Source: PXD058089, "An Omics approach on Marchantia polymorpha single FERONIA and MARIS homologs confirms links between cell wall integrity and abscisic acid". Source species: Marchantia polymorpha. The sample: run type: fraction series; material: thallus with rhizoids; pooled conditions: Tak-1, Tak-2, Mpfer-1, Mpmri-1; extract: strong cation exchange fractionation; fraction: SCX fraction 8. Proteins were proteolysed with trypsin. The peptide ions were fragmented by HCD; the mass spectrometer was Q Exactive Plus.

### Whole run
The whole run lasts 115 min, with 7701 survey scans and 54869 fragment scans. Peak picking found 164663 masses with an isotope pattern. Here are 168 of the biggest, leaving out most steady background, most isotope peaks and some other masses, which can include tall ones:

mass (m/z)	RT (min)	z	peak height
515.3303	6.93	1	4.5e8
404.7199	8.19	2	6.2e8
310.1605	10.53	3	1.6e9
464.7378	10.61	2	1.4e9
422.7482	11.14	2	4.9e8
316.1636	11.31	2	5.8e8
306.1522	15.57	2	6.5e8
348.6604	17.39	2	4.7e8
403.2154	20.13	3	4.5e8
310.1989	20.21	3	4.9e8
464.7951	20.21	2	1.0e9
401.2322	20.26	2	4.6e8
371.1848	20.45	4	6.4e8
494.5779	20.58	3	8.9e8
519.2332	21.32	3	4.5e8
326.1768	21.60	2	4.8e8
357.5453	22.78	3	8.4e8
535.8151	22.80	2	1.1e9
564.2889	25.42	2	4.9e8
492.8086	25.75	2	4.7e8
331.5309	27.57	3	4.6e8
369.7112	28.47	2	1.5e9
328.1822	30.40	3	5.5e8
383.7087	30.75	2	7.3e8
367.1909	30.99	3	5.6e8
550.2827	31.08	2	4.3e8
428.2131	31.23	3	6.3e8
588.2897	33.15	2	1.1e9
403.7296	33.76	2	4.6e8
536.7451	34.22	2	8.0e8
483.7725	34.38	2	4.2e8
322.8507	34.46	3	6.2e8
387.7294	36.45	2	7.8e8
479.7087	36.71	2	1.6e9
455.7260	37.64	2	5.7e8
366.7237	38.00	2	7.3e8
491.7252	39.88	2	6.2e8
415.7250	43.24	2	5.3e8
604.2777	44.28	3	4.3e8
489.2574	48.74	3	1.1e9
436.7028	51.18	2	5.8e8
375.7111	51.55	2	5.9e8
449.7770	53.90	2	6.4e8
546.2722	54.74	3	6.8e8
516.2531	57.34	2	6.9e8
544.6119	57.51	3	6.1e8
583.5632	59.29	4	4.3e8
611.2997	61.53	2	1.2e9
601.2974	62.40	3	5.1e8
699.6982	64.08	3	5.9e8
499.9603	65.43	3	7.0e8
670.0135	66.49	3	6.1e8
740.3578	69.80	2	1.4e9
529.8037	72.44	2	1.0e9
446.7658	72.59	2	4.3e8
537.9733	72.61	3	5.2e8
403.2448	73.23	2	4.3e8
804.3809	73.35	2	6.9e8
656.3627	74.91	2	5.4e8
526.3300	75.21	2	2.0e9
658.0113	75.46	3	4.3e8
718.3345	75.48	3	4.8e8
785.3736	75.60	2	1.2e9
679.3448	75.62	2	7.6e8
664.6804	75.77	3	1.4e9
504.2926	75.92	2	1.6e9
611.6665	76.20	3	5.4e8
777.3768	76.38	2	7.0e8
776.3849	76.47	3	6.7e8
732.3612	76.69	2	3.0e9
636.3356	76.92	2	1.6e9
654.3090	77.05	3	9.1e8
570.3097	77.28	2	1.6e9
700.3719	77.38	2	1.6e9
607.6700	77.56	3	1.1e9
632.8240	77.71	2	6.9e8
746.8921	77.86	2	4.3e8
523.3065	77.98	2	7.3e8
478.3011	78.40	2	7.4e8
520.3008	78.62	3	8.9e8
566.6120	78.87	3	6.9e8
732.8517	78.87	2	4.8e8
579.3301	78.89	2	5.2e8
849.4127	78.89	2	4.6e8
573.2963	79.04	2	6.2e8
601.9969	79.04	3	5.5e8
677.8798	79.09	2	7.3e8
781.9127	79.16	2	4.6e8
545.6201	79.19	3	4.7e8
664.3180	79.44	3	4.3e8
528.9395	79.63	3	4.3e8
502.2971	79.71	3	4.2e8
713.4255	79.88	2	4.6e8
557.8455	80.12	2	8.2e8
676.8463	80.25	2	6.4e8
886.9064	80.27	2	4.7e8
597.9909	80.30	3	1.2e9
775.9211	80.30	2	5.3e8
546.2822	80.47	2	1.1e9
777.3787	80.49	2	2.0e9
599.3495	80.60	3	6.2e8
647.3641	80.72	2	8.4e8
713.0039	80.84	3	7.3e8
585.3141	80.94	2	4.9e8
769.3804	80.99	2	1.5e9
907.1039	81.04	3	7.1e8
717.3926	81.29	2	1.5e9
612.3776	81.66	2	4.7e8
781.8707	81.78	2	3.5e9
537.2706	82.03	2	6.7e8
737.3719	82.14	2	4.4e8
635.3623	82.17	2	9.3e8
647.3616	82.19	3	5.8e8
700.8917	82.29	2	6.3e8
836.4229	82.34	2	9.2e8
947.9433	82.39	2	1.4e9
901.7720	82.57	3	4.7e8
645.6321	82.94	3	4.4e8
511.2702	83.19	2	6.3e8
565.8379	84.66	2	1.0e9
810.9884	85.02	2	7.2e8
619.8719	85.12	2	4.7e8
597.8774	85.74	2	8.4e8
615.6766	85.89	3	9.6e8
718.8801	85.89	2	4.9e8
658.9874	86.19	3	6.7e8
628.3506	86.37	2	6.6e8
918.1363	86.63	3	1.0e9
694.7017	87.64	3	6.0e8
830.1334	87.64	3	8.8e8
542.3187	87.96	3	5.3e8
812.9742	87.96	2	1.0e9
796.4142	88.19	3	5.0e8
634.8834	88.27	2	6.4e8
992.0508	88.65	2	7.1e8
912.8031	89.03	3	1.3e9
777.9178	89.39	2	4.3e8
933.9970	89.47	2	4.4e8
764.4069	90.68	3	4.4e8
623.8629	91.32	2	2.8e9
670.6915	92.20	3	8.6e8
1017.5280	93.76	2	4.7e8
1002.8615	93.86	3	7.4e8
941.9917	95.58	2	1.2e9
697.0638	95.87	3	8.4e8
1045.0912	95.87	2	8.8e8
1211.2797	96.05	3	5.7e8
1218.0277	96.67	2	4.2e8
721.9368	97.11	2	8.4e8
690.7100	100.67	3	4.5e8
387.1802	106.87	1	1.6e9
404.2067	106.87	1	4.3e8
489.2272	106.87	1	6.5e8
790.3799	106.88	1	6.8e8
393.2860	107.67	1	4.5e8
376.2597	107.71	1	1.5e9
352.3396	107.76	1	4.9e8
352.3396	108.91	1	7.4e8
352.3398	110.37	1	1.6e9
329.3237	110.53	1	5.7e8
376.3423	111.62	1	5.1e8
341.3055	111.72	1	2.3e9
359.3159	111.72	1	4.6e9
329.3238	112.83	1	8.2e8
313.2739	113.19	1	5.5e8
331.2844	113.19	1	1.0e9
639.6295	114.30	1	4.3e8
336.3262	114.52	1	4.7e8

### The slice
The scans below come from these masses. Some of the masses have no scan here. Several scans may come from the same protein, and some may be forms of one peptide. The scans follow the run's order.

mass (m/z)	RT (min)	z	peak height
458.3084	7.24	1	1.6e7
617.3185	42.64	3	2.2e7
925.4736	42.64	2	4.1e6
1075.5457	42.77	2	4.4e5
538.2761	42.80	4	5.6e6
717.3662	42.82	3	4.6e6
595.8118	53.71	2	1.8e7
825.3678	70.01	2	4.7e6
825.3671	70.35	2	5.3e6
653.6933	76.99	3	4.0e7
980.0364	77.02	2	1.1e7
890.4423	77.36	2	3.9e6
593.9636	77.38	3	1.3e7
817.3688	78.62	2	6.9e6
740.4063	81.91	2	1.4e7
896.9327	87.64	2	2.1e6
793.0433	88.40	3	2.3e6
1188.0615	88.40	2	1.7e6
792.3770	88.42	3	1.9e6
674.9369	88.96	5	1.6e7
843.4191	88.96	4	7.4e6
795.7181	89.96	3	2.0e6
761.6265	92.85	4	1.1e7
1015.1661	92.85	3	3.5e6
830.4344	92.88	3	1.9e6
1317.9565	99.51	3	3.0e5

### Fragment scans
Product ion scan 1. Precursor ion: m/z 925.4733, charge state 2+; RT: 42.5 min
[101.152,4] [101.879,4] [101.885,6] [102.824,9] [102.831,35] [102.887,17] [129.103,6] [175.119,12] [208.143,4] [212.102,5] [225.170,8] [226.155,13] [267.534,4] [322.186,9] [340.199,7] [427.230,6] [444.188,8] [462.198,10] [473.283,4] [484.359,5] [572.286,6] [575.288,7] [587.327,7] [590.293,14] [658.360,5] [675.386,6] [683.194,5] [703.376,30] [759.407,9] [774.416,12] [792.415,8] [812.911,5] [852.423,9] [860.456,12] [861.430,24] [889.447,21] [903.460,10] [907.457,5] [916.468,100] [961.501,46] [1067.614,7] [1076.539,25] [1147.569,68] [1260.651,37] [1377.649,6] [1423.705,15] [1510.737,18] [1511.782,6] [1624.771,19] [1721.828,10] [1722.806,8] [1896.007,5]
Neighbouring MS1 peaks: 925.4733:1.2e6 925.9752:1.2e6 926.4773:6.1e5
Ion assignments:
y_1+ 175.119
y_4+ 473.283
y_5+ 587.327
y_6+ 658.360
y_7+ 759.407
y_8+ 860.456
y_9+ 961.501
y_10+ 1076.539
y_11+ 1147.569
y_12+ 1260.651
y_13+ 1423.705
y_14+ 1510.737
y_15+ 1624.771
y_15++ 812.911
y_16+ 1721.828
y_16++ 861.430
b_2+ 226.155
b_3+ 340.199
b_4+ 427.230
b_5+ 590.293
b_6+ 703.376
b_7+ 774.416
b_8+ 889.447
b_13+ 1377.649
y_16-H2O++ 852.423
b_2-H2O+ 208.143
b_3-H2O+ 322.186
b_5-H2O+ 572.286
a_6+ 675.386
precursor-H2O++ 916.468
internal-PN 212.102
internal-PNSY 462.198
Putative peptide: KPNSYIADTTTANAQVR - 0.99

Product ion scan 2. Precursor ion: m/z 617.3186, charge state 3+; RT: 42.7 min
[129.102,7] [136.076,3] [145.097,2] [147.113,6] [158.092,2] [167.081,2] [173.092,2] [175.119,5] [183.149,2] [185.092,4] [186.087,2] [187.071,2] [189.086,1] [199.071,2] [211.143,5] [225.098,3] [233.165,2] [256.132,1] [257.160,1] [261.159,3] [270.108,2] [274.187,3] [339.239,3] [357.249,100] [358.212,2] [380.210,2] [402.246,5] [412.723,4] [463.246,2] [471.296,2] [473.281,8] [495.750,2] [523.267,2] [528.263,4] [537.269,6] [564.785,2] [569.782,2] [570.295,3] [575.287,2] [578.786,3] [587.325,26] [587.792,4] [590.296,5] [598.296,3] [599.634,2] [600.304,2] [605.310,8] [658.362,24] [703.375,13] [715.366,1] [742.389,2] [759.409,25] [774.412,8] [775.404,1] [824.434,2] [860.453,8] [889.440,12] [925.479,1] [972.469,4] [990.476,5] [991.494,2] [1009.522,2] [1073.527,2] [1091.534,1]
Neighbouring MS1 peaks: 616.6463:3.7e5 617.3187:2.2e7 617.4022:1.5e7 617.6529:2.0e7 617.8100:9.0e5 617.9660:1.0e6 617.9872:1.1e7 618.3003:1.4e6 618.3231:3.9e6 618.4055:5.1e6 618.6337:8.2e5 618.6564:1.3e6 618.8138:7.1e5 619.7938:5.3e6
The same neutral mass as scan 1, in a different charge state and at about the same time. Recurring here: scan 1's b_7+, b_8+, y_1+, y_4+, y_5+, y_6+, y_7+ and y_8+.
Ion assignments:
y_1+ 175.119
y_2+ 274.187
y_3+ 402.246
y_4+ 473.281
y_5+ 587.325
y_6+ 658.362
y_7+ 759.409
y_7++ 380.210
y_8+ 860.453
b_5+ 590.296
b_6+ 703.375
b_7+ 774.412
b_8+ 889.440
b_9+ 990.476
b_9++ 495.750
b_10+ 1091.534
y_1-NH3+ 158.092
y_2-NH3+ 257.160
y_5-NH3+ 570.295
y_7-NH3+ 742.389
b_9-H2O+ 972.469
b_10-H2O+ 1073.527
b_10-H2O++ 537.269
b_11-H2O++ 587.792
internal-TA-CO 145.097
internal-TA 173.092
internal-AN 186.087
internal-AD 187.071
imm Y 136.076
Putative peptide: KPNSYIADTTTANAQVR - 0.99

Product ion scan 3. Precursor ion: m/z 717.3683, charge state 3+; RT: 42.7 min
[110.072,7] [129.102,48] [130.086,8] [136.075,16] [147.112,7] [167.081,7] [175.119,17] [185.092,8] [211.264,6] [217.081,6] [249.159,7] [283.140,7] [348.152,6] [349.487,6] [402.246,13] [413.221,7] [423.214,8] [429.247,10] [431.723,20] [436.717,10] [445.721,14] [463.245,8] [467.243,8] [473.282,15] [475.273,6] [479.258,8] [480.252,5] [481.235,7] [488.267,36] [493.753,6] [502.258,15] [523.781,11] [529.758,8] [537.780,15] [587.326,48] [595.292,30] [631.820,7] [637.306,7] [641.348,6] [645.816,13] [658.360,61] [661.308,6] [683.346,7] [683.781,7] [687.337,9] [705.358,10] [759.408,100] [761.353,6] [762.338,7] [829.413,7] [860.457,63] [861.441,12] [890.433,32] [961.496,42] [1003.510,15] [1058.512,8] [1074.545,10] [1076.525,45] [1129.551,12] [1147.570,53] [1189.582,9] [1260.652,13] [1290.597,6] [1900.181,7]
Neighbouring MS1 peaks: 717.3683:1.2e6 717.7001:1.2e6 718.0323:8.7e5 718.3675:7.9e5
Against scan 2, this peptide measures about 300.15 Da heavier. Shared peaks include that scan's y_1+, y_3+, y_4+, y_5+, y_6+, y_7+ and y_8+. Shifted by that mass, divided by the ion's charge: that scan's b_5+ to 890.433 (b_8+ here), b_6+ to 1003.510 (b_9+ here), b_7+ to 1074.545 (b_10+ here), b_8+ to 1189.582 (b_11+ here), b_9++ to 645.816 (b_12++ here).
Ion assignments:
y_1+ 175.119
y_3+ 402.246
y_4+ 473.282
y_5+ 587.326
y_6+ 658.360
y_7+ 759.408
y_8+ 860.457
y_9+ 961.496
y_10+ 1076.525
y_11+ 1147.570
y_12+ 1260.652
b_4+ 429.247
b_8+ 890.433
b_8++ 445.721
b_9+ 1003.510
b_9++ 502.258
b_10+ 1074.545
b_10++ 537.780
b_11+ 1189.582
b_11++ 595.292
b_12++ 645.816
y_10-H2O+ 1058.512
y_10-H2O++ 529.758
y_11-H2O+ 1129.551
b_3-H2O+ 283.140
b_8-H2O++ 436.717
b_9-NH3++ 493.753
b_12-NH3++ 637.306
b_13-H2O++ 687.337
internal-DT 217.081
imm Y 136.075
Putative peptide: DGKKPNSYIADTTTANAQVR - 0.99

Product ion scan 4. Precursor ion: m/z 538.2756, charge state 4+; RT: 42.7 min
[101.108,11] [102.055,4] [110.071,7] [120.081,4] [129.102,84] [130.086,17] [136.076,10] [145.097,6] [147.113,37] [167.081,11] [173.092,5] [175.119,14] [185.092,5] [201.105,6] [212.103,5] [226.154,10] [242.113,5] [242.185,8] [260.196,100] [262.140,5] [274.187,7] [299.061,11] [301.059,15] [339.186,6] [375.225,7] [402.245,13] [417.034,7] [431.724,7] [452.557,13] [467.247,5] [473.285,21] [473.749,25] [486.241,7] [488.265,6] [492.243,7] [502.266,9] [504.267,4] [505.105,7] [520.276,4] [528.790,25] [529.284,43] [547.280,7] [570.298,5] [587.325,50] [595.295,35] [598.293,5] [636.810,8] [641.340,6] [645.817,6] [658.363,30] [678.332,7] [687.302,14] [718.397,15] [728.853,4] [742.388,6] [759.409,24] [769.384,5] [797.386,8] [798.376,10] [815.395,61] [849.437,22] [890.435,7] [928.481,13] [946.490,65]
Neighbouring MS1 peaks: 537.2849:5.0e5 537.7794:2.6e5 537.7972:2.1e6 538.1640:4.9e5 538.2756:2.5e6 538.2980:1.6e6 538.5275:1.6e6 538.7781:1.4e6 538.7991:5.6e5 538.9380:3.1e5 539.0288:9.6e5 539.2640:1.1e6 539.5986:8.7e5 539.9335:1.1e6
Same neutral mass as scan 3, at another charge and at about the same time. The peaks in common include that scan's b_11++, b_12++, y_1+, y_3+, y_4+, y_5+, y_6+ and y_7+.
Ion assignments:
y_1+ 175.119
y_2+ 274.187
y_3+ 402.245
y_4+ 473.285
y_5+ 587.325
y_6+ 658.363
y_7+ 759.409
b_8+ 890.435
b_9++ 502.266
b_11++ 595.295
b_12++ 645.817
y_5-NH3+ 570.298
y_6-NH3+ 641.340
y_7-NH3+ 742.388
b_12-H2O++ 636.810
imm K 101.108
imm Y 136.076
Putative peptide: DGKKPNSYIADTTTANAQVR - 0.99

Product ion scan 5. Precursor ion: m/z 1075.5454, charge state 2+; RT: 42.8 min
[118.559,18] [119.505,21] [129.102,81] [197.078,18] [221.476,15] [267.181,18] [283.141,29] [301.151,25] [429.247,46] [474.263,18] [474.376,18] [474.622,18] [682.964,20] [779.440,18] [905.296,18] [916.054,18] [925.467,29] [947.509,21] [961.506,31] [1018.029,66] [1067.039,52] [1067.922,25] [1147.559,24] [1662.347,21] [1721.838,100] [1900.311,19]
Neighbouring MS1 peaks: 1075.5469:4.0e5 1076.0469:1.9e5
Same neutral mass as scan 3, at another charge and at about the same time. The peaks in common include scan 3's b_4+, y_9+ and y_11+.
Ion assignments:
y_9+ 961.506
y_11+ 1147.559
y_16+ 1721.838
y_17++ 925.467
y_19++ 1018.029
b_3+ 301.151
b_4+ 429.247
b_3-H2O+ 283.141
precursor-NH3++ 1067.039
Putative peptide: DGKKPNSYIADTTTANAQVR - 0.90

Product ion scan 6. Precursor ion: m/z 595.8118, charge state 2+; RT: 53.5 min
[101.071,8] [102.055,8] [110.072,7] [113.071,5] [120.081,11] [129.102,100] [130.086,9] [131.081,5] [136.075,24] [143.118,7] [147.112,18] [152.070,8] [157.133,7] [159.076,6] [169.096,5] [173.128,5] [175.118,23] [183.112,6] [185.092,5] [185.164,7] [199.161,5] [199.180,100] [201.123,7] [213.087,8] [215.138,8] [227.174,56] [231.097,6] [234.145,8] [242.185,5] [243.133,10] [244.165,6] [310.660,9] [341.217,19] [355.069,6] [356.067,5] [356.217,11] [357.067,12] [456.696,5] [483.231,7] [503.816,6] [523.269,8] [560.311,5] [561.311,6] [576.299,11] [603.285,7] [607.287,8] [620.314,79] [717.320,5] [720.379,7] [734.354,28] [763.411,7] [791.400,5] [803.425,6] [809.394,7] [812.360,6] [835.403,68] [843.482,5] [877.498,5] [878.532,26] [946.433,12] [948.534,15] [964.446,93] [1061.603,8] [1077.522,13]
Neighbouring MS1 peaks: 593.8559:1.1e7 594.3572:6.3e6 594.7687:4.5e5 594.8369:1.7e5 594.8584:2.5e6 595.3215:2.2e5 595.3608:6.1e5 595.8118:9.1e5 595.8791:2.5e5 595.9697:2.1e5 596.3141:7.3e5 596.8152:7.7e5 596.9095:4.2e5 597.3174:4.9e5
Ion assignments:
y_1+ 175.118
y_5+ 620.314
y_5++ 310.660
y_6+ 734.354
y_7+ 835.403
y_8+ 964.446
y_9+ 1077.522
b_2+ 227.174
b_3+ 356.217
y_5-NH3+ 603.285
y_8-H2O+ 946.433
a_2+ 199.180
internal-ET-H2O 213.087
internal-LE-CO 215.138
internal-ET 231.097
internal-LE 243.133
imm E 102.055
imm F 120.081
Putative peptide: LLETNPNSFR - 0.99

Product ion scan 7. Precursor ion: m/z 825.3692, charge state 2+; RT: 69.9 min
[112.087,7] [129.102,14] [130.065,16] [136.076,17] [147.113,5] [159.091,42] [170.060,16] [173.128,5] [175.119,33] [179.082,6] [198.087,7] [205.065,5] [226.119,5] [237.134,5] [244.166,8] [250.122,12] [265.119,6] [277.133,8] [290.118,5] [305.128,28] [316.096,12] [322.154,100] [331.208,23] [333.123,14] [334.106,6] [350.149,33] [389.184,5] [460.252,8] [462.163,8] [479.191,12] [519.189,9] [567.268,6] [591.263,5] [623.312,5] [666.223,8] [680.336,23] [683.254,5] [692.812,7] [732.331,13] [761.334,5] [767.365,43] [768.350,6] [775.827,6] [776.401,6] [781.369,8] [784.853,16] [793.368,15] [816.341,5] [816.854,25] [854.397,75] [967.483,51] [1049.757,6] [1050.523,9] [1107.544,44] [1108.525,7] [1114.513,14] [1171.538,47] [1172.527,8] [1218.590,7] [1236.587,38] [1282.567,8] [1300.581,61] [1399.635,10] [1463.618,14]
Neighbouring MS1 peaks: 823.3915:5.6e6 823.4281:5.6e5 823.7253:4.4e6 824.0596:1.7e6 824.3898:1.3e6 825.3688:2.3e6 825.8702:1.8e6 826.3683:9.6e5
Ion assignments:
y_1+ 175.119
y_3+ 331.208
y_4+ 460.252
y_5+ 623.312
y_6+ 680.336
y_7+ 767.365
y_8+ 854.397
y_9+ 967.483
y_10+ 1114.513
y_11+ 1171.538
y_12+ 1300.581
y_13++ 732.331
b_2+ 350.149
b_3+ 479.191
b_5+ 683.254
y_10-CH4SO+ 1050.523
y_11-CH4SO+ 1107.544
y_12-CH4SO+ 1236.587
y_12-H2O+ 1282.567
a_2+ 322.154
precursor-CH4SO++ 793.368
precursor-NH3++ 816.854
internal-GM[Oxidation] 205.065
internal-EGM[Oxidation]-H2O 316.096
internal-EGM[Oxidation] 334.106
imm R-NH3 112.087
imm Y 136.076
imm W 159.091
Putative peptide: WYEGM[Oxidation]LSSGYEGVR - 0.99

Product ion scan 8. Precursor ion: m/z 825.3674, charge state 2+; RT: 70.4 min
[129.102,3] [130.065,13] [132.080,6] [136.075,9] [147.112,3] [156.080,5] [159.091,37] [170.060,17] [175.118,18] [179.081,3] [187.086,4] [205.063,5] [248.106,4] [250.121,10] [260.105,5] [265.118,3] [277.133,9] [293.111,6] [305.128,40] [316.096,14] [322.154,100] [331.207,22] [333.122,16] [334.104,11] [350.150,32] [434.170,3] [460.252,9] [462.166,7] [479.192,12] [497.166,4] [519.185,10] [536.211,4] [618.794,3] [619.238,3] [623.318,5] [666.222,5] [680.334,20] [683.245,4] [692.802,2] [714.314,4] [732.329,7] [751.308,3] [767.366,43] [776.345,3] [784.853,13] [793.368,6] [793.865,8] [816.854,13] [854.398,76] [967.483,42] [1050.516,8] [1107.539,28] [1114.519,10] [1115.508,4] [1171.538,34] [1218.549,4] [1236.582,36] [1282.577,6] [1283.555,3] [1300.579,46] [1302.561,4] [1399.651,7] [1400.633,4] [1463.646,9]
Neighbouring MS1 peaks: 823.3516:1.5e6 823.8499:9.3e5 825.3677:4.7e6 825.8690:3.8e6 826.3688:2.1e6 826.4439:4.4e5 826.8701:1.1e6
The same precursor as scan 7. Shared peaks include that scan's y_6+, y_7+, y_8+, y_9+, y_10+, y_11+, y_12+ and y_13++.
Ion assignments:
y_1+ 175.118
y_3+ 331.207
y_4+ 460.252
y_5+ 623.318
y_6+ 680.334
y_7+ 767.366
y_8+ 854.398
y_9+ 967.483
y_10+ 1114.519
y_11+ 1171.538
y_12+ 1300.579
y_13+ 1463.646
y_13++ 732.329
b_2+ 350.150
b_3+ 479.192
b_4+ 536.211
b_5+ 683.245
y_10-CH4SO+ 1050.516
y_11-CH4SO+ 1107.539
y_12-CH4SO+ 1236.582
y_12-H2O+ 1282.577
y_12-NH3+ 1283.555
y_13-CH4SO+ 1399.651
a_2+ 322.154
precursor-CH4SO++ 793.368
precursor-NH3++ 816.854
internal-GM[Oxidation] 205.063
internal-YE-CO 265.118
internal-YE 293.111
internal-EGM[Oxidation]-H2O 316.096
internal-EGM[Oxidation] 334.104
internal-YEGM[Oxidation] 497.166
imm Y 136.075
imm W 159.091
precursor-CH4SO++ M+1 793.865
Putative peptide: WYEGM[Oxidation]LSSGYEGVR - 0.99

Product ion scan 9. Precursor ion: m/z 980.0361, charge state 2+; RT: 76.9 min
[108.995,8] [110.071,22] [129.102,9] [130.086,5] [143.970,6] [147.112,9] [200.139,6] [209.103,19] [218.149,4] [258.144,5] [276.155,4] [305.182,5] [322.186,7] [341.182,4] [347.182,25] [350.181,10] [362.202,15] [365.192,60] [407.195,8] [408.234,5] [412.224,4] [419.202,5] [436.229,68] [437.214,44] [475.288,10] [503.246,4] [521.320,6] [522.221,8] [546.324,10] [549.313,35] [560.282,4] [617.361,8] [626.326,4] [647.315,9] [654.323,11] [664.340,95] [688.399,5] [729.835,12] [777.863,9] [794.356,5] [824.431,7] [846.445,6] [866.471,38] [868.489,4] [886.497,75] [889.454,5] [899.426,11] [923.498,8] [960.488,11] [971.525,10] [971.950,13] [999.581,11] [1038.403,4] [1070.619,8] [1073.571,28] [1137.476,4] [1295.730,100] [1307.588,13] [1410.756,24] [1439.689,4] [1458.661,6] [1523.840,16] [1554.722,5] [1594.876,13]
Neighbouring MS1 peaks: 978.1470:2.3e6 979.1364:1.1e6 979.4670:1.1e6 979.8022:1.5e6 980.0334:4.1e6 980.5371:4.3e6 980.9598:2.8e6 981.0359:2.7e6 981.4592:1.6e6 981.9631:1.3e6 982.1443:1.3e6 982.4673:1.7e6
Ion assignments:
y_1+ 147.112
y_2+ 218.149
y_3+ 305.182
y_4+ 362.202
y_5+ 475.288
y_6+ 546.324
y_7+ 617.361
y_8+ 688.399
y_10+ 886.497
y_11+ 999.581
y_12+ 1070.619
y_14+ 1295.730
y_15+ 1410.756
y_16+ 1523.840
y_17+ 1594.876
y_18++ 866.471
b_3+ 365.192
b_4+ 436.229
b_5+ 549.313
b_6+ 664.340
b_8+ 889.454
b_9+ 960.488
b_10+ 1073.571
y_1-H2O+ 129.102
y_1-NH3+ 130.086
y_10-H2O+ 868.489
b_3-H2O+ 347.182
b_4-NH3+ 419.202
b_6-NH3+ 647.315
a_2+ 200.139
a_4+ 408.234
a_5+ 521.320
precursor-NH3++ 971.525
internal-HA 209.103
internal-LGS 258.144
internal-IHA 322.186
internal-PTAA 341.182
internal-HALD 437.214
imm H 110.071
Putative peptide: NIHALDPQAIPTAAALGSAK - 0.99

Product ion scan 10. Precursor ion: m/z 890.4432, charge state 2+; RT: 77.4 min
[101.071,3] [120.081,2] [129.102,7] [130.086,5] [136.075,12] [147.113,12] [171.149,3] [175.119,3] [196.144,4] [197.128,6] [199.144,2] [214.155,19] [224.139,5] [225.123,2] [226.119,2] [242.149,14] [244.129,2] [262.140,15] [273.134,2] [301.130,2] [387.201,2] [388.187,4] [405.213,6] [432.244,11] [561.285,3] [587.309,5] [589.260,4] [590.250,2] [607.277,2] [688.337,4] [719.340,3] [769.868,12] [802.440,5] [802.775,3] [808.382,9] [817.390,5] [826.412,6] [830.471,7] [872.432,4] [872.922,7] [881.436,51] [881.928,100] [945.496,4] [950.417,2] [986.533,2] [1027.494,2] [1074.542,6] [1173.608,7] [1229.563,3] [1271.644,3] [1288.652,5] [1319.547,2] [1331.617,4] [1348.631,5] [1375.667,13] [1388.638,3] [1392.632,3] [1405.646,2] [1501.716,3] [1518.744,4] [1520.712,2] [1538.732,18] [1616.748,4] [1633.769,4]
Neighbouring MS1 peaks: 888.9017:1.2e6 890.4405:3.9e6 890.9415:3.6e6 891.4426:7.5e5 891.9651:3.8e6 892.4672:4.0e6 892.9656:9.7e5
Ion assignments:
y_1+ 147.113
y_2+ 262.140
y_4+ 432.244
y_5+ 561.285
y_7+ 830.471
y_8+ 945.496
y_9+ 1074.542
y_10+ 1173.608
y_10++ 587.309
y_12+ 1375.667
y_12++ 688.337
y_13+ 1538.732
y_13++ 769.868
y_14++ 826.412
b_2+ 242.149
b_3+ 405.213
b_5+ 607.277
b_8+ 950.417
b_11+ 1348.631
b_12+ 1405.646
b_13+ 1518.744
b_14+ 1633.769
b_14++ 817.390
y_1-H2O+ 129.102
y_1-NH3+ 130.086
y_2-H2O+ 244.129
y_13-H2O+ 1520.712
b_2-H2O+ 224.139
b_2-NH3+ 225.123
b_3-H2O+ 387.201
b_3-NH3+ 388.187
b_5-H2O+ 589.260
b_5-NH3+ 590.250
b_11-NH3+ 1331.617
b_12-NH3+ 1388.638
b_13-NH3+ 1501.716
b_14-NH3+ 1616.748
b_14-H2O++ 808.382
a_1+ 101.071
a_2+ 214.155
precursor-H2O++ 881.436
precursor-NH3++ 881.928
imm Y 136.075
Putative peptide: QLYSDVEDRIEGIDK - 0.99

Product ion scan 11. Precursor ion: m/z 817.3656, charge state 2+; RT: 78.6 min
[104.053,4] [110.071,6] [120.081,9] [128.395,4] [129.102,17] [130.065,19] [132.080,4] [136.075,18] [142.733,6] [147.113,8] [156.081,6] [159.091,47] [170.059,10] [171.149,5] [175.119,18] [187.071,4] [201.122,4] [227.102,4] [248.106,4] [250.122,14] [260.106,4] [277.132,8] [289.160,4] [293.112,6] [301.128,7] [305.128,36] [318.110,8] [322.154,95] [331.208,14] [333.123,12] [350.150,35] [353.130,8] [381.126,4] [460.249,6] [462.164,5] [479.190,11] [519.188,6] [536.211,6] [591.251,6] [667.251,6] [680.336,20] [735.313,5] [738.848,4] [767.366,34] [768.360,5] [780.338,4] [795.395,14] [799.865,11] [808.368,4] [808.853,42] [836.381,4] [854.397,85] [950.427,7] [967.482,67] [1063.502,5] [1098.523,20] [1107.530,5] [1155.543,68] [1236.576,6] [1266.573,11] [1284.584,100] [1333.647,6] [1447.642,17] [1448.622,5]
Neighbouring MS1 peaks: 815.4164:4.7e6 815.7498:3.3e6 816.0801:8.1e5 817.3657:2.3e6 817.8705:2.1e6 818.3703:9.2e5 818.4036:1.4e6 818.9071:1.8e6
Against scan 8, this peptide measures about 16.00 Da lighter. Recurring here: that scan's b_4+, y_1+, y_3+, y_4+, y_6+, y_7+, y_8+ and y_9+. Moved by the same mass: that scan's b_5+ to 667.251, y_10+ to 1098.523, y_11+ to 1155.543, y_12+ to 1284.584, y_13+ to 1447.642.
Ion assignments:
y_1+ 175.119
y_3+ 331.208
y_4+ 460.249
y_6+ 680.336
y_7+ 767.366
y_8+ 854.397
y_9+ 967.482
y_10+ 1098.523
y_11+ 1155.543
y_12+ 1284.584
y_13+ 1447.642
b_2+ 350.150
b_3+ 479.190
b_4+ 536.211
b_5+ 667.251
b_6+ 780.338
y_8-H2O+ 836.381
y_12-H2O+ 1266.573
a_2+ 322.154
precursor-H2O++ 808.368
precursor-NH3++ 808.853
internal-EG 187.071
internal-LS 201.122
internal-YE 293.112
internal-EGM 318.110
imm M 104.053
imm Y 136.075
imm W 159.091
Putative peptide: WYEGMLSSGYEGVR - 0.99

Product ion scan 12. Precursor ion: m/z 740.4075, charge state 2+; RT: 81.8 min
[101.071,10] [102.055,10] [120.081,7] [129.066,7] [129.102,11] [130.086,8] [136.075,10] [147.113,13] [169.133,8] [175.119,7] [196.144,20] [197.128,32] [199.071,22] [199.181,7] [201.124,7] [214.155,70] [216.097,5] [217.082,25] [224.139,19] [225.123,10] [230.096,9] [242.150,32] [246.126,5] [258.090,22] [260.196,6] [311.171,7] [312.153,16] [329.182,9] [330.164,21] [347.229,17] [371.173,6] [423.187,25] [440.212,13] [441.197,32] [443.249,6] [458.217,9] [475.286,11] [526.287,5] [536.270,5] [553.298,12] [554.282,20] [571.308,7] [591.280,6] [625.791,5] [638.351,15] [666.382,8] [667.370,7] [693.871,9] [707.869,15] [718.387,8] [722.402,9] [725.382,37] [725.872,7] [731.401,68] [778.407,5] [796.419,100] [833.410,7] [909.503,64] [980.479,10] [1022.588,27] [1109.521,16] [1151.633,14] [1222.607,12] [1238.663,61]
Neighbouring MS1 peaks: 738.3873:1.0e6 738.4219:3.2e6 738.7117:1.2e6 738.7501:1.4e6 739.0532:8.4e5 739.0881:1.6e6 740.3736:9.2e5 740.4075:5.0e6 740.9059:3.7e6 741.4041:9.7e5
Ion assignments:
y_1+ 147.113
y_2+ 260.196
y_3+ 347.229
y_4+ 475.286
y_5+ 638.351
y_6+ 725.382
y_7+ 796.419
y_8+ 909.503
y_9+ 1022.588
y_10+ 1151.633
y_11+ 1238.663
b_2+ 242.150
b_3+ 329.182
b_5+ 571.308
y_1-H2O+ 129.102
y_1-NH3+ 130.086
y_7-H2O+ 778.407
b_2-H2O+ 224.139
b_2-NH3+ 225.123
b_3-H2O+ 311.171
b_3-NH3+ 312.153
b_4-H2O+ 440.212
b_4-NH3+ 441.197
b_5-H2O+ 553.298
b_5-NH3+ 554.282
b_6-H2O+ 666.382
b_6-NH3+ 667.370
a_1+ 101.071
a_2+ 214.155
precursor-H2O++ 731.401
internal-SE-H2O 199.071
internal-LS 201.124
internal-QS 216.097
internal-SE 217.082
internal-LSE 330.164
internal-LSEL 443.249
imm E 102.055
imm Y 136.075
Putative peptide: QLSELIASYQSLK - 0.99

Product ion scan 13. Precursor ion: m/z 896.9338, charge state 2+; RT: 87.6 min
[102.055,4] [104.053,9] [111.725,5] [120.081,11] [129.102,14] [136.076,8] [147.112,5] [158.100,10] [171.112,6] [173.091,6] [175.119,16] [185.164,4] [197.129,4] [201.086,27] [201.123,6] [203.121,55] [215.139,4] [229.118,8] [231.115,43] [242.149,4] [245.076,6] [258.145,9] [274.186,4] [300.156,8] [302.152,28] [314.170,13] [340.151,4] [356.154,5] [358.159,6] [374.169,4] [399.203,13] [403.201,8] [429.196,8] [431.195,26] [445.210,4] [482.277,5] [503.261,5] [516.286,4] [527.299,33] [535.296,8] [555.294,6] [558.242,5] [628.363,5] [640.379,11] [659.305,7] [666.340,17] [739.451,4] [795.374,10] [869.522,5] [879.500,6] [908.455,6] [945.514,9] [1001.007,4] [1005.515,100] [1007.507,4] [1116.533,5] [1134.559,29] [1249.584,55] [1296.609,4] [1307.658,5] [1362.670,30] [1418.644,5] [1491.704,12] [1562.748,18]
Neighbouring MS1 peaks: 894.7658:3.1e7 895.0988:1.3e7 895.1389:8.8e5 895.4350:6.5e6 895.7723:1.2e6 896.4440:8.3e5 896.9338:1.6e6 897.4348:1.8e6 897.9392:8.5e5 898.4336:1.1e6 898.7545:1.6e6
Ion assignments:
y_1+ 175.119
y_2+ 274.186
y_4+ 535.296
y_5+ 666.340
y_6+ 795.374
y_7+ 908.455
y_8+ 1005.515
y_8++ 503.261
y_9+ 1134.559
y_10+ 1249.584
y_11+ 1362.670
y_12+ 1491.704
y_13+ 1562.748
b_2+ 231.115
b_3+ 302.152
b_4+ 431.195
b_6+ 659.305
a_2+ 203.121
a_4+ 403.201
internal-VA 171.112
internal-AE-CO 173.091
internal-AE 201.086
internal-LD-CO 201.123
internal-LD 229.118
internal-DE 245.076
internal-VAE 300.156
internal-AEL 314.170
internal-ELD-H2O 340.151
internal-ELD 358.159
internal-AELD 429.196
imm E 102.055
imm M 104.053
imm F 120.081
Putative peptide: MVAELDEPLEMNFVR - 0.99

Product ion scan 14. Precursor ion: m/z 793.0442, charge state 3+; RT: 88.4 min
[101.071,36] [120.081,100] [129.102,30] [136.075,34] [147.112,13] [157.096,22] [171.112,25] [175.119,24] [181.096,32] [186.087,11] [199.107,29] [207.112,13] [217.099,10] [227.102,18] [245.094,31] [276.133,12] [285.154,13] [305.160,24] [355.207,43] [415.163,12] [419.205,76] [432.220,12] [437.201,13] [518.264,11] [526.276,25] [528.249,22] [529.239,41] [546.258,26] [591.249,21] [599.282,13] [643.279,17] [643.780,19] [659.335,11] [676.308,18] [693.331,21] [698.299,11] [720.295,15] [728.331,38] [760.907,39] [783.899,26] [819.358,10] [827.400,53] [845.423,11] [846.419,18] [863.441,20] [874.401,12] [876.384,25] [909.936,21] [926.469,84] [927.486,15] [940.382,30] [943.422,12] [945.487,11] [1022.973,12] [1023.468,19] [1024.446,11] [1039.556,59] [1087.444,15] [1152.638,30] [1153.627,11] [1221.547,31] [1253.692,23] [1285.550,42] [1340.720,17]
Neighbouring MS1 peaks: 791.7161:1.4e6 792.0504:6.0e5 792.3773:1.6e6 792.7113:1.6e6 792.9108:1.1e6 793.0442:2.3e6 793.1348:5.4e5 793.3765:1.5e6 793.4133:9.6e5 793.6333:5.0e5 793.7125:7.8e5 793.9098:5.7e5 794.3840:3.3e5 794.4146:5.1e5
Ion assignments:
y_1+ 175.119
y_3+ 419.205
y_5+ 591.249
y_6+ 720.295
y_8+ 940.382
y_9+ 1087.444
y_11+ 1285.550
y_11++ 643.279
b_2+ 276.133
b_5+ 546.258
b_6+ 693.331
b_8+ 863.441
y_3-CH4SO+ 355.207
y_7-CH4SO+ 819.358
y_8-CH4SO+ 876.384
y_11-CH4SO+ 1221.547
y_12-H2O++ 698.299
b_5-H2O+ 528.249
b_5-NH3+ 529.239
b_6-NH3+ 676.308
b_8-H2O+ 845.423
b_8-NH3+ 846.419
b_9-NH3+ 945.487
a_1+ 101.071
a_3+ 305.160
internal-GV-CO 129.102
internal-GV 157.096
internal-IG 171.112
internal-PT-H2O 181.096
internal-PT 199.107
internal-PM[Oxidation]-CO 217.099
internal-PM[Oxidation] 245.094
internal-GVQ 285.154
imm F 120.081
imm Y 136.075
y_11++ M+1 643.780
Putative peptide: QFGNVFIGVQPTFGYEGDPM[Oxidation]R via the M+2 peak - 0.95

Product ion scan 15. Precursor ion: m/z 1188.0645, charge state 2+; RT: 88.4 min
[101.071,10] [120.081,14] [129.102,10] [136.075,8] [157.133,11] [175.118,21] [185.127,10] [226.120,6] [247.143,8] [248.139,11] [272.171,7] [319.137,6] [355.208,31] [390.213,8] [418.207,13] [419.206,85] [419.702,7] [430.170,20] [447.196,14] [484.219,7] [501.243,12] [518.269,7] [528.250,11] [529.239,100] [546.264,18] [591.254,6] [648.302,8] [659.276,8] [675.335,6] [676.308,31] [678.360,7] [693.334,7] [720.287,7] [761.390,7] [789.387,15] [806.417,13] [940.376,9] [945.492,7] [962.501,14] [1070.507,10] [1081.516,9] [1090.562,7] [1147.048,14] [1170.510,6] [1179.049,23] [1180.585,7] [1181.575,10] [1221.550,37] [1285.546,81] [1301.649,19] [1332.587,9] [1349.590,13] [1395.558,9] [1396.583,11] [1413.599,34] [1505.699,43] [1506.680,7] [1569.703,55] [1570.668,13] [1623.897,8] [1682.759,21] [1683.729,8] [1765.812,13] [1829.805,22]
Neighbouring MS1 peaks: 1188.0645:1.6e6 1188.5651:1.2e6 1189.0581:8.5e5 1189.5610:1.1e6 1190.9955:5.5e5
Ion assignments:
y_1+ 175.118
y_3+ 419.206
y_5+ 591.254
y_6+ 720.287
y_8+ 940.376
y_11+ 1285.546
y_12+ 1413.599
y_14+ 1569.703
y_15+ 1682.759
b_4+ 447.196
b_5+ 546.264
b_6+ 693.334
b_7+ 806.417
b_9+ 962.501
b_10+ 1090.562
y_3-CH4SO+ 355.208
y_11-CH4SO+ 1221.550
y_12-NH3+ 1396.583
y_14-CH4SO+ 1505.699
b_4-NH3+ 430.170
b_5-H2O+ 528.250
b_5-NH3+ 529.239
b_6-NH3+ 676.308
b_7-NH3+ 789.387
b_9-NH3+ 945.492
a_1+ 101.071
a_2+ 248.139
a_5+ 518.269
precursor-H2O++ 1179.049
internal-QP 226.120
internal-VF 247.143
internal-FGN 319.137
internal-FGNV 418.207
imm F 120.081
imm Y 136.075
Putative peptide: QFGNVFIGVQPTFGYEGDPM[Oxidation]R - 0.99

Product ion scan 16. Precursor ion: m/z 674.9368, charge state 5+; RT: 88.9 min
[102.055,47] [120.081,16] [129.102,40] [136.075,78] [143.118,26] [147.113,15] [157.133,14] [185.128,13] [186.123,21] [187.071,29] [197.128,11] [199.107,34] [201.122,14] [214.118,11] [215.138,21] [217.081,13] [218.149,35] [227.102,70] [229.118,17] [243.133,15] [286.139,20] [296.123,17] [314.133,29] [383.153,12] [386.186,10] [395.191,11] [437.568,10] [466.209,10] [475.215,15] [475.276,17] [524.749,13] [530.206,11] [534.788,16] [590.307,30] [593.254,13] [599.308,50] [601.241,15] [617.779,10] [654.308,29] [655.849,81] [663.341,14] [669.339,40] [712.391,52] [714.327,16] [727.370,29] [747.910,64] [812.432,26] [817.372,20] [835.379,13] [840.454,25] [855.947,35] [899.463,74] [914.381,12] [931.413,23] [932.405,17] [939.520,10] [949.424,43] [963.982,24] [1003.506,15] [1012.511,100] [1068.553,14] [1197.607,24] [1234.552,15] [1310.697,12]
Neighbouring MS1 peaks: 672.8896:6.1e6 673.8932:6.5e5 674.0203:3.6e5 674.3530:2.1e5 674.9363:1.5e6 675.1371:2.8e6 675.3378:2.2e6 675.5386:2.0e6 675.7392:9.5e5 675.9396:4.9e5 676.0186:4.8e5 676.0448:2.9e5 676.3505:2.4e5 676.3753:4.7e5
Ion assignments:
y_1+ 147.113
y_2+ 218.149
y_5+ 590.307
y_6+ 727.370
y_7+ 840.454
y_8+ 939.520
y_9++ 534.788
y_10+ 1197.607
y_10++ 599.308
y_11+ 1310.697
y_11++ 655.849
y_11+++ 437.568
y_12++ 712.391
y_13++ 747.910
y_14++ 812.432
y_15++ 855.947
y_16++ 899.463
y_17++ 963.982
y_18++ 1012.511
b_2+ 243.133
b_7+ 835.379
b_8+ 949.424
b_8++ 475.215
b_9++ 524.749
b_11+ 1234.552
b_11++ 617.779
y_1-H2O+ 129.102
y_2-NH3+ 201.122
y_18-H2O++ 1003.506
b_6-H2O+ 654.308
b_7-H2O+ 817.372
b_8-H2O+ 931.413
b_8-NH3+ 932.405
b_8-H2O++ 466.209
a_1+ 102.055
a_2+ 215.138
internal-AL-CO 157.133
internal-AL 185.128
internal-NV-CO 186.123
internal-EG 187.071
internal-PE-CO 199.107
internal-NV 214.118
internal-ES 217.081
internal-PE 227.102
internal-VE 229.118
internal-VEG 286.139
internal-PES-H2O 296.123
internal-PES 314.133
internal-PESSE 530.206
internal-PESSEA 601.241
imm Y 136.075
Putative peptide: ELKEDGYNVEGLPESSEALIEEVIHDKEAK - 0.99

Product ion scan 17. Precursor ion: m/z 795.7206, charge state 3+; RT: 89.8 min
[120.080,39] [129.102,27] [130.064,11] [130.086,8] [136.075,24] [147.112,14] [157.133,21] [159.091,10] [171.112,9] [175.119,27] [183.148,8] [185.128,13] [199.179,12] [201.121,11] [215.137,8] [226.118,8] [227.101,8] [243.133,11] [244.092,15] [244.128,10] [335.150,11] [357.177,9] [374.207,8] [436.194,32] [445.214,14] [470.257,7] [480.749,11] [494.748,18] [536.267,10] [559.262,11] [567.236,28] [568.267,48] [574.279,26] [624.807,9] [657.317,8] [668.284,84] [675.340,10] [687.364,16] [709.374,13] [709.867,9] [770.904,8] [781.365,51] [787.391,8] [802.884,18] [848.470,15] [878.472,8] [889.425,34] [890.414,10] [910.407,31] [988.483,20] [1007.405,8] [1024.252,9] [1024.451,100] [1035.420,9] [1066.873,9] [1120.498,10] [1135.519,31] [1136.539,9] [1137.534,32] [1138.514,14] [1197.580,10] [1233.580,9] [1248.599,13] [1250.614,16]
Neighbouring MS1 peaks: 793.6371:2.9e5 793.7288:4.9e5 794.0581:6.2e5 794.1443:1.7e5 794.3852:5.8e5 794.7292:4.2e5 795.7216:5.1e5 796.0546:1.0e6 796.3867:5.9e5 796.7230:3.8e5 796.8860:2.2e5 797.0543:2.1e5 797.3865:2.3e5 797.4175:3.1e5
Ion assignments:
y_1+ 175.119
y_2+ 335.150
y_3+ 436.194
y_4+ 567.236
y_5+ 668.284
y_6+ 781.365
y_7+ 910.407
y_8+ 1024.451
y_9+ 1137.534
y_10+ 1250.614
b_6+ 574.279
b_7+ 687.364
b_9+ 889.425
b_9++ 445.214
b_10+ 988.483
b_10++ 494.748
b_11+ 1135.519
b_11++ 568.267
b_12+ 1248.599
b_12++ 624.807
b_15++ 802.884
y_9-NH3+ 1120.498
y_10-NH3+ 1233.580
b_11-H2O++ 559.262
internal-LS 201.121
internal-IT 215.137
internal-EI 243.133
internal-NE 244.092
internal-DK 244.128
internal-LNE 357.177
internal-M[Oxidation]LL 374.207
internal-LLNE 470.257
Putative peptide: SSDKGVLSDVM[Oxidation]LLNEITMTC[Carbamidomethyl]R - 0.99

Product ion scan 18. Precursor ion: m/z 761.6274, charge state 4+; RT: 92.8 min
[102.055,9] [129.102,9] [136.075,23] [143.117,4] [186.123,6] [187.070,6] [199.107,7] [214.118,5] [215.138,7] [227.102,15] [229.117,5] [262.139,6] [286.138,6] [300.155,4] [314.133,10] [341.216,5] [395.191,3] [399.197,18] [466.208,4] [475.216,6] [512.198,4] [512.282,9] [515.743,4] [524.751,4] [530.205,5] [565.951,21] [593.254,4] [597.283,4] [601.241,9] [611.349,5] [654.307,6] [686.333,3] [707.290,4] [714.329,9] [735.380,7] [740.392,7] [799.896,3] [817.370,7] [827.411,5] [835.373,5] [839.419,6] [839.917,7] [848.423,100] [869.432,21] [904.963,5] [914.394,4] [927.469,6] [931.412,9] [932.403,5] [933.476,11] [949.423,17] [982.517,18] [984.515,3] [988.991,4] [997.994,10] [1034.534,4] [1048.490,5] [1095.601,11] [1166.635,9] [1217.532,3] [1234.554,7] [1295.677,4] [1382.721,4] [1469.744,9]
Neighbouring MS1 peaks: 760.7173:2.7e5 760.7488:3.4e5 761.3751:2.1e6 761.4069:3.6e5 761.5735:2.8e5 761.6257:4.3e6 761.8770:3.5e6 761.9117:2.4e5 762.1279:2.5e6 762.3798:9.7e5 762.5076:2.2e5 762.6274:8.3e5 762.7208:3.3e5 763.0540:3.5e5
Ion assignments:
y_2+ 262.139
y_3+ 399.197
y_4+ 512.282
y_5+ 611.349
y_6+ 740.392
y_7+ 869.432
y_8+ 982.517
y_9+ 1095.601
y_10+ 1166.635
y_11+ 1295.677
y_12+ 1382.721
y_13+ 1469.744
y_13++ 735.380
y_14++ 799.896
y_15++ 848.423
y_15+++ 565.951
y_16++ 904.963
y_17++ 933.476
y_18++ 997.994
b_7+ 835.373
b_8+ 949.423
b_8++ 475.216
b_9+ 1048.490
b_9++ 524.751
b_11+ 1234.554
y_1-H2O+ 129.102
y_15-H2O++ 839.419
y_15-NH3++ 839.917
y_18-H2O++ 988.991
b_5-H2O+ 597.283
b_6-H2O+ 654.307
b_7-H2O+ 817.370
b_8-H2O+ 931.412
b_8-NH3+ 932.403
b_8-H2O++ 466.208
b_9-H2O++ 515.743
b_11-NH3+ 1217.532
b_13-NH3++ 714.329
a_1+ 102.055
a_2+ 215.138
internal-NV-CO 186.123
internal-EG 187.070
internal-PE-CO 199.107
internal-NV 214.118
internal-PE 227.102
internal-VE 229.117
internal-VEG 286.138
internal-EGL 300.155
internal-PES 314.133
internal-PESSE 530.205
internal-PESSEA 601.241
imm Y 136.075
Putative peptide: ELKEDGYNVEGLPESSEALIEEVIHDK via the M+1 peak - 0.99

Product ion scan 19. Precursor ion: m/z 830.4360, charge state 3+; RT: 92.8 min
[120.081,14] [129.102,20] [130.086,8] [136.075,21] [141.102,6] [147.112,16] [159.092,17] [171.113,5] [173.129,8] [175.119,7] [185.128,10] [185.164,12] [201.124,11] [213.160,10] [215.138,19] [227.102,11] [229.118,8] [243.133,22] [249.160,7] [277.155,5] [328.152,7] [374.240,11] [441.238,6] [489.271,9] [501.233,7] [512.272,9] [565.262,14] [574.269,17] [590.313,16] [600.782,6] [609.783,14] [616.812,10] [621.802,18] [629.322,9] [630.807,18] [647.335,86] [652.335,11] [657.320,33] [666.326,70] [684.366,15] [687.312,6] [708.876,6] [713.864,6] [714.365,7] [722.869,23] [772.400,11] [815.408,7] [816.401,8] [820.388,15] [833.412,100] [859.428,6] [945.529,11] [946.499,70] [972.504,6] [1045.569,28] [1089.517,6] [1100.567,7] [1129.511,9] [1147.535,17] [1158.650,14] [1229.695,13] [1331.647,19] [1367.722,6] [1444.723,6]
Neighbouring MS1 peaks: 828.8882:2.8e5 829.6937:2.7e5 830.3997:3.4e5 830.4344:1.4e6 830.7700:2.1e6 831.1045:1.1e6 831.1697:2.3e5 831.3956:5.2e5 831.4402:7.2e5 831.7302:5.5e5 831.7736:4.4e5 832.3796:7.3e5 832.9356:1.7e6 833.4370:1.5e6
Ion assignments:
y_1+ 147.112
y_3+ 374.240
y_4+ 489.271
y_5+ 590.313
y_6+ 647.335
y_7+ 833.412
y_8+ 946.499
y_9+ 1045.569
y_10+ 1158.650
y_11+ 1229.695
b_2+ 243.133
b_6+ 657.320
b_7+ 820.388
b_10+ 1147.535
b_10++ 574.269
b_11++ 630.807
b_12+ 1331.647
b_12++ 666.326
b_13+ 1444.723
b_13++ 722.869
b_14++ 772.400
y_1-H2O+ 129.102
y_1-NH3+ 130.086
y_6-H2O+ 629.322
y_7-H2O+ 815.408
b_10-H2O+ 1129.511
b_10-H2O++ 565.262
b_11-H2O++ 621.802
b_13-H2O++ 713.864
a_2+ 215.138
internal-IA 185.128
internal-LV-CO 185.164
internal-LV 213.160
internal-PE 227.102
internal-PET 328.152
internal-PETIA 512.272
imm Y 136.075
imm W 159.092
b_13-H2O++ M+1 714.365
Putative peptide: LENDGKYPETIALVLWGTDNIK - 0.99

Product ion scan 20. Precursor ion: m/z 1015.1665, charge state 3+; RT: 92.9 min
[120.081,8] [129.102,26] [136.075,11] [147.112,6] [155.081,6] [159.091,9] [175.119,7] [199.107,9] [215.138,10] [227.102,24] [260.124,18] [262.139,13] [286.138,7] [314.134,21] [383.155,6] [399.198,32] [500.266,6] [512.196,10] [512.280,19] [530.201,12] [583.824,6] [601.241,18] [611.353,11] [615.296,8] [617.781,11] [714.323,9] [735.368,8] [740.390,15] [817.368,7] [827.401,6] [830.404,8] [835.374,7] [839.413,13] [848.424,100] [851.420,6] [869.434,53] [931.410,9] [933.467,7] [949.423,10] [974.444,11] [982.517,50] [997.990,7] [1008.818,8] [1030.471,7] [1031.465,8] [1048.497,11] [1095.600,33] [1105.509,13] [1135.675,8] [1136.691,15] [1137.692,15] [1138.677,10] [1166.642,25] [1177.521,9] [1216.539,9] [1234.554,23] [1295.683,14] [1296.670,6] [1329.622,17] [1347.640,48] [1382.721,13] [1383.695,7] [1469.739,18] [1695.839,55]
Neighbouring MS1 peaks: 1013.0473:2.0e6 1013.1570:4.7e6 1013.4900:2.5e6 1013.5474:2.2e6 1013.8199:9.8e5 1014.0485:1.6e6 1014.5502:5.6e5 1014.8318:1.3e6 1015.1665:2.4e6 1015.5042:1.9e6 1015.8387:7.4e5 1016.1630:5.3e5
Ion assignments:
y_1+ 147.112
y_2+ 262.139
y_3+ 399.198
y_4+ 512.280
y_5+ 611.353
y_6+ 740.390
y_7+ 869.434
y_8+ 982.517
y_9+ 1095.600
y_10+ 1166.642
y_10++ 583.824
y_11+ 1295.683
y_12+ 1382.721
y_13+ 1469.739
y_13++ 735.368
y_15+ 1695.839
y_15++ 848.424
y_17++ 933.467
y_18++ 997.990
b_4+ 500.266
b_5+ 615.296
b_7+ 835.374
b_8+ 949.423
b_9+ 1048.497
b_10+ 1177.521
b_11+ 1234.554
b_11++ 617.781
b_12+ 1347.640
b_18++ 974.444
y_1-H2O+ 129.102
y_7-H2O+ 851.420
y_15-H2O++ 839.413
b_7-H2O+ 817.368
b_8-H2O+ 931.410
b_9-H2O+ 1030.471
b_9-NH3+ 1031.465
b_11-H2O+ 1216.539
b_12-H2O+ 1329.622
a_2+ 215.138
precursor-H2O+++ 1008.818
internal-PE-CO 199.107
internal-PE 227.102
internal-VEG 286.138
internal-PES 314.134
internal-PESSEA 601.241
imm Y 136.075
Putative peptide: ELKEDGYNVEGLPESSEALIEEVIHDK via the M+1 peak - 0.99

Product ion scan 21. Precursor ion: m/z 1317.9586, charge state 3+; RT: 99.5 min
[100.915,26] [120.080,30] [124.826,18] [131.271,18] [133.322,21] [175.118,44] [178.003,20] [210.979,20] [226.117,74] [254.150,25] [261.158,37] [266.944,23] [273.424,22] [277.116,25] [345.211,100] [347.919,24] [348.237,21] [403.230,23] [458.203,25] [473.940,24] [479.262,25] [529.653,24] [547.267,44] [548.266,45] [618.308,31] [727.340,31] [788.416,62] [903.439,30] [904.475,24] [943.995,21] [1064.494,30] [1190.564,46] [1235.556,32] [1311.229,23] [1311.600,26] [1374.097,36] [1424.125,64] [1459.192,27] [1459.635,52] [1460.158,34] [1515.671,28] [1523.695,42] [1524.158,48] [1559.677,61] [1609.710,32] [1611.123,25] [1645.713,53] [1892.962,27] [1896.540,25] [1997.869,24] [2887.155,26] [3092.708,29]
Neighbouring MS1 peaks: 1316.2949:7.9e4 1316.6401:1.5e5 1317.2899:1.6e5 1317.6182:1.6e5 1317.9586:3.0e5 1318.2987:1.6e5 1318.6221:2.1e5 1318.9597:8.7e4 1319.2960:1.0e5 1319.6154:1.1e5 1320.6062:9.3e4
Ion assignments:
y_3+ 345.211
y_5+ 547.267
y_19++ 1064.494
y_22++ 1235.556
y_25++ 1424.125
y_26++ 1459.635
y_27++ 1524.158
y_28++ 1559.677
y_30++ 1645.713
b_2+ 261.158
b_5+ 548.266
b_9+ 904.475
y_27-NH3++ 1515.671
precursor-H2O+++ 1311.600
imm F 120.080
Putative peptide: IFESALATAEATFQ[Deamidated]NLDSSEISLTDVSHYFDSDPTK via the M+1 peak - 0.45 or IFESALATAEATFQNLDSSEISLTDVSHYFDSDPTK via the M+2 peak - 0.25 or IFESALATAEATFQN[Deamidated]LDSSEISLTDVSHYFDSDPTK via the M+1 peak - 0.15
Either deamidation, or the instrument picked a heavier isotope.

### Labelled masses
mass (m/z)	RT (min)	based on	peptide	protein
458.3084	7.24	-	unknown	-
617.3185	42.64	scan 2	KPNSYIADTTTANAQVR	magnesium chelatase (A0A176VWT1)
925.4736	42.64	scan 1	KPNSYIADTTTANAQVR	magnesium chelatase (A0A176VWT1)
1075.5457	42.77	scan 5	DGKKPNSYIADTTTANAQVR	magnesium chelatase (A0A176VWT1)
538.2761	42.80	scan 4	DGKKPNSYIADTTTANAQVR	magnesium chelatase (A0A176VWT1)
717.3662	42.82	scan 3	DGKKPNSYIADTTTANAQVR	magnesium chelatase (A0A176VWT1)
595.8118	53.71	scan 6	LLETNPNSFR	magnesium chelatase (A0A176VWT1)
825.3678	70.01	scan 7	WYEGM[Oxidation]LSSGYEGVR	magnesium chelatase (A0A176VWT1)
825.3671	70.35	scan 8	WYEGM[Oxidation]LSSGYEGVR	magnesium chelatase (A0A176VWT1)
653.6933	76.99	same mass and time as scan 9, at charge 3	NIHALDPQAIPTAAALGSAK	magnesium chelatase (A0A176VWT1)
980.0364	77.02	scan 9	NIHALDPQAIPTAAALGSAK	magnesium chelatase (A0A176VWT1)
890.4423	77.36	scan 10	QLYSDVEDRIEGIDK	magnesium chelatase (A0A176VWT1)
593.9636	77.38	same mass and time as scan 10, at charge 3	QLYSDVEDRIEGIDK	magnesium chelatase (A0A176VWT1)
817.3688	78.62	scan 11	WYEGMLSSGYEGVR	magnesium chelatase (A0A176VWT1)
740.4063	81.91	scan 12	QLSELIASYQSLK	magnesium chelatase (A0A176VWT1)
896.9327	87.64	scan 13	MVAELDEPLEMNFVR	magnesium chelatase (A0A176VWT1)
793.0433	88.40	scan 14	QFGNVFIGVQPTFGYEGDPM[Oxidation]R via the M+2 peak	magnesium chelatase (A0A176VWT1)
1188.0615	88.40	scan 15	QFGNVFIGVQPTFGYEGDPM[Oxidation]R	magnesium chelatase (A0A176VWT1)
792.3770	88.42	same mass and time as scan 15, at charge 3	QFGNVFIGVQPTFGYEGDPM[Oxidation]R	magnesium chelatase (A0A176VWT1)
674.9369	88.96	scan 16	ELKEDGYNVEGLPESSEALIEEVIHDKEAK	magnesium chelatase (A0A176VWT1)
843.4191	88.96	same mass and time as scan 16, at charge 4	ELKEDGYNVEGLPESSEALIEEVIHDKEAK	magnesium chelatase (A0A176VWT1)
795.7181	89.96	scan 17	SSDKGVLSDVM[Oxidation]LLNEITMTC[Carbamidomethyl]R	magnesium chelatase (A0A176VWT1)
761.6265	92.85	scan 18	ELKEDGYNVEGLPESSEALIEEVIHDK via the M+1 peak	magnesium chelatase (A0A176VWT1)
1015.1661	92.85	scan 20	ELKEDGYNVEGLPESSEALIEEVIHDK via the M+1 peak	magnesium chelatase (A0A176VWT1)
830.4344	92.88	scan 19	LENDGKYPETIALVLWGTDNIK	magnesium chelatase (A0A176VWT1)
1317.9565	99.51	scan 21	IFESALATAEATFQ[Deamidated]NLDSSEISLTDVSHYFDSDPTK via the M+1 peak (uncertain)	magnesium chelatase (A0A176VWT1)

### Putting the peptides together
- Scans 1, 2, 3, 4, 5, 6, 7, 8, 9, 10, 11, 12, 13, 14, 15, 16, 17, 18, 19, 20 and 21: 14 peptides of magnesium chelatase (AXG93_2210s1010, A0A176VWT1). These scans cover residues 731-760, 811-831, 936-948, 1060-1080, 1185-1204, 1216-1237, 1305-1319, 1394-1429, 1437-1456, 1475-1488, 1529-1538 and 1565-1579 of its 1579 residues.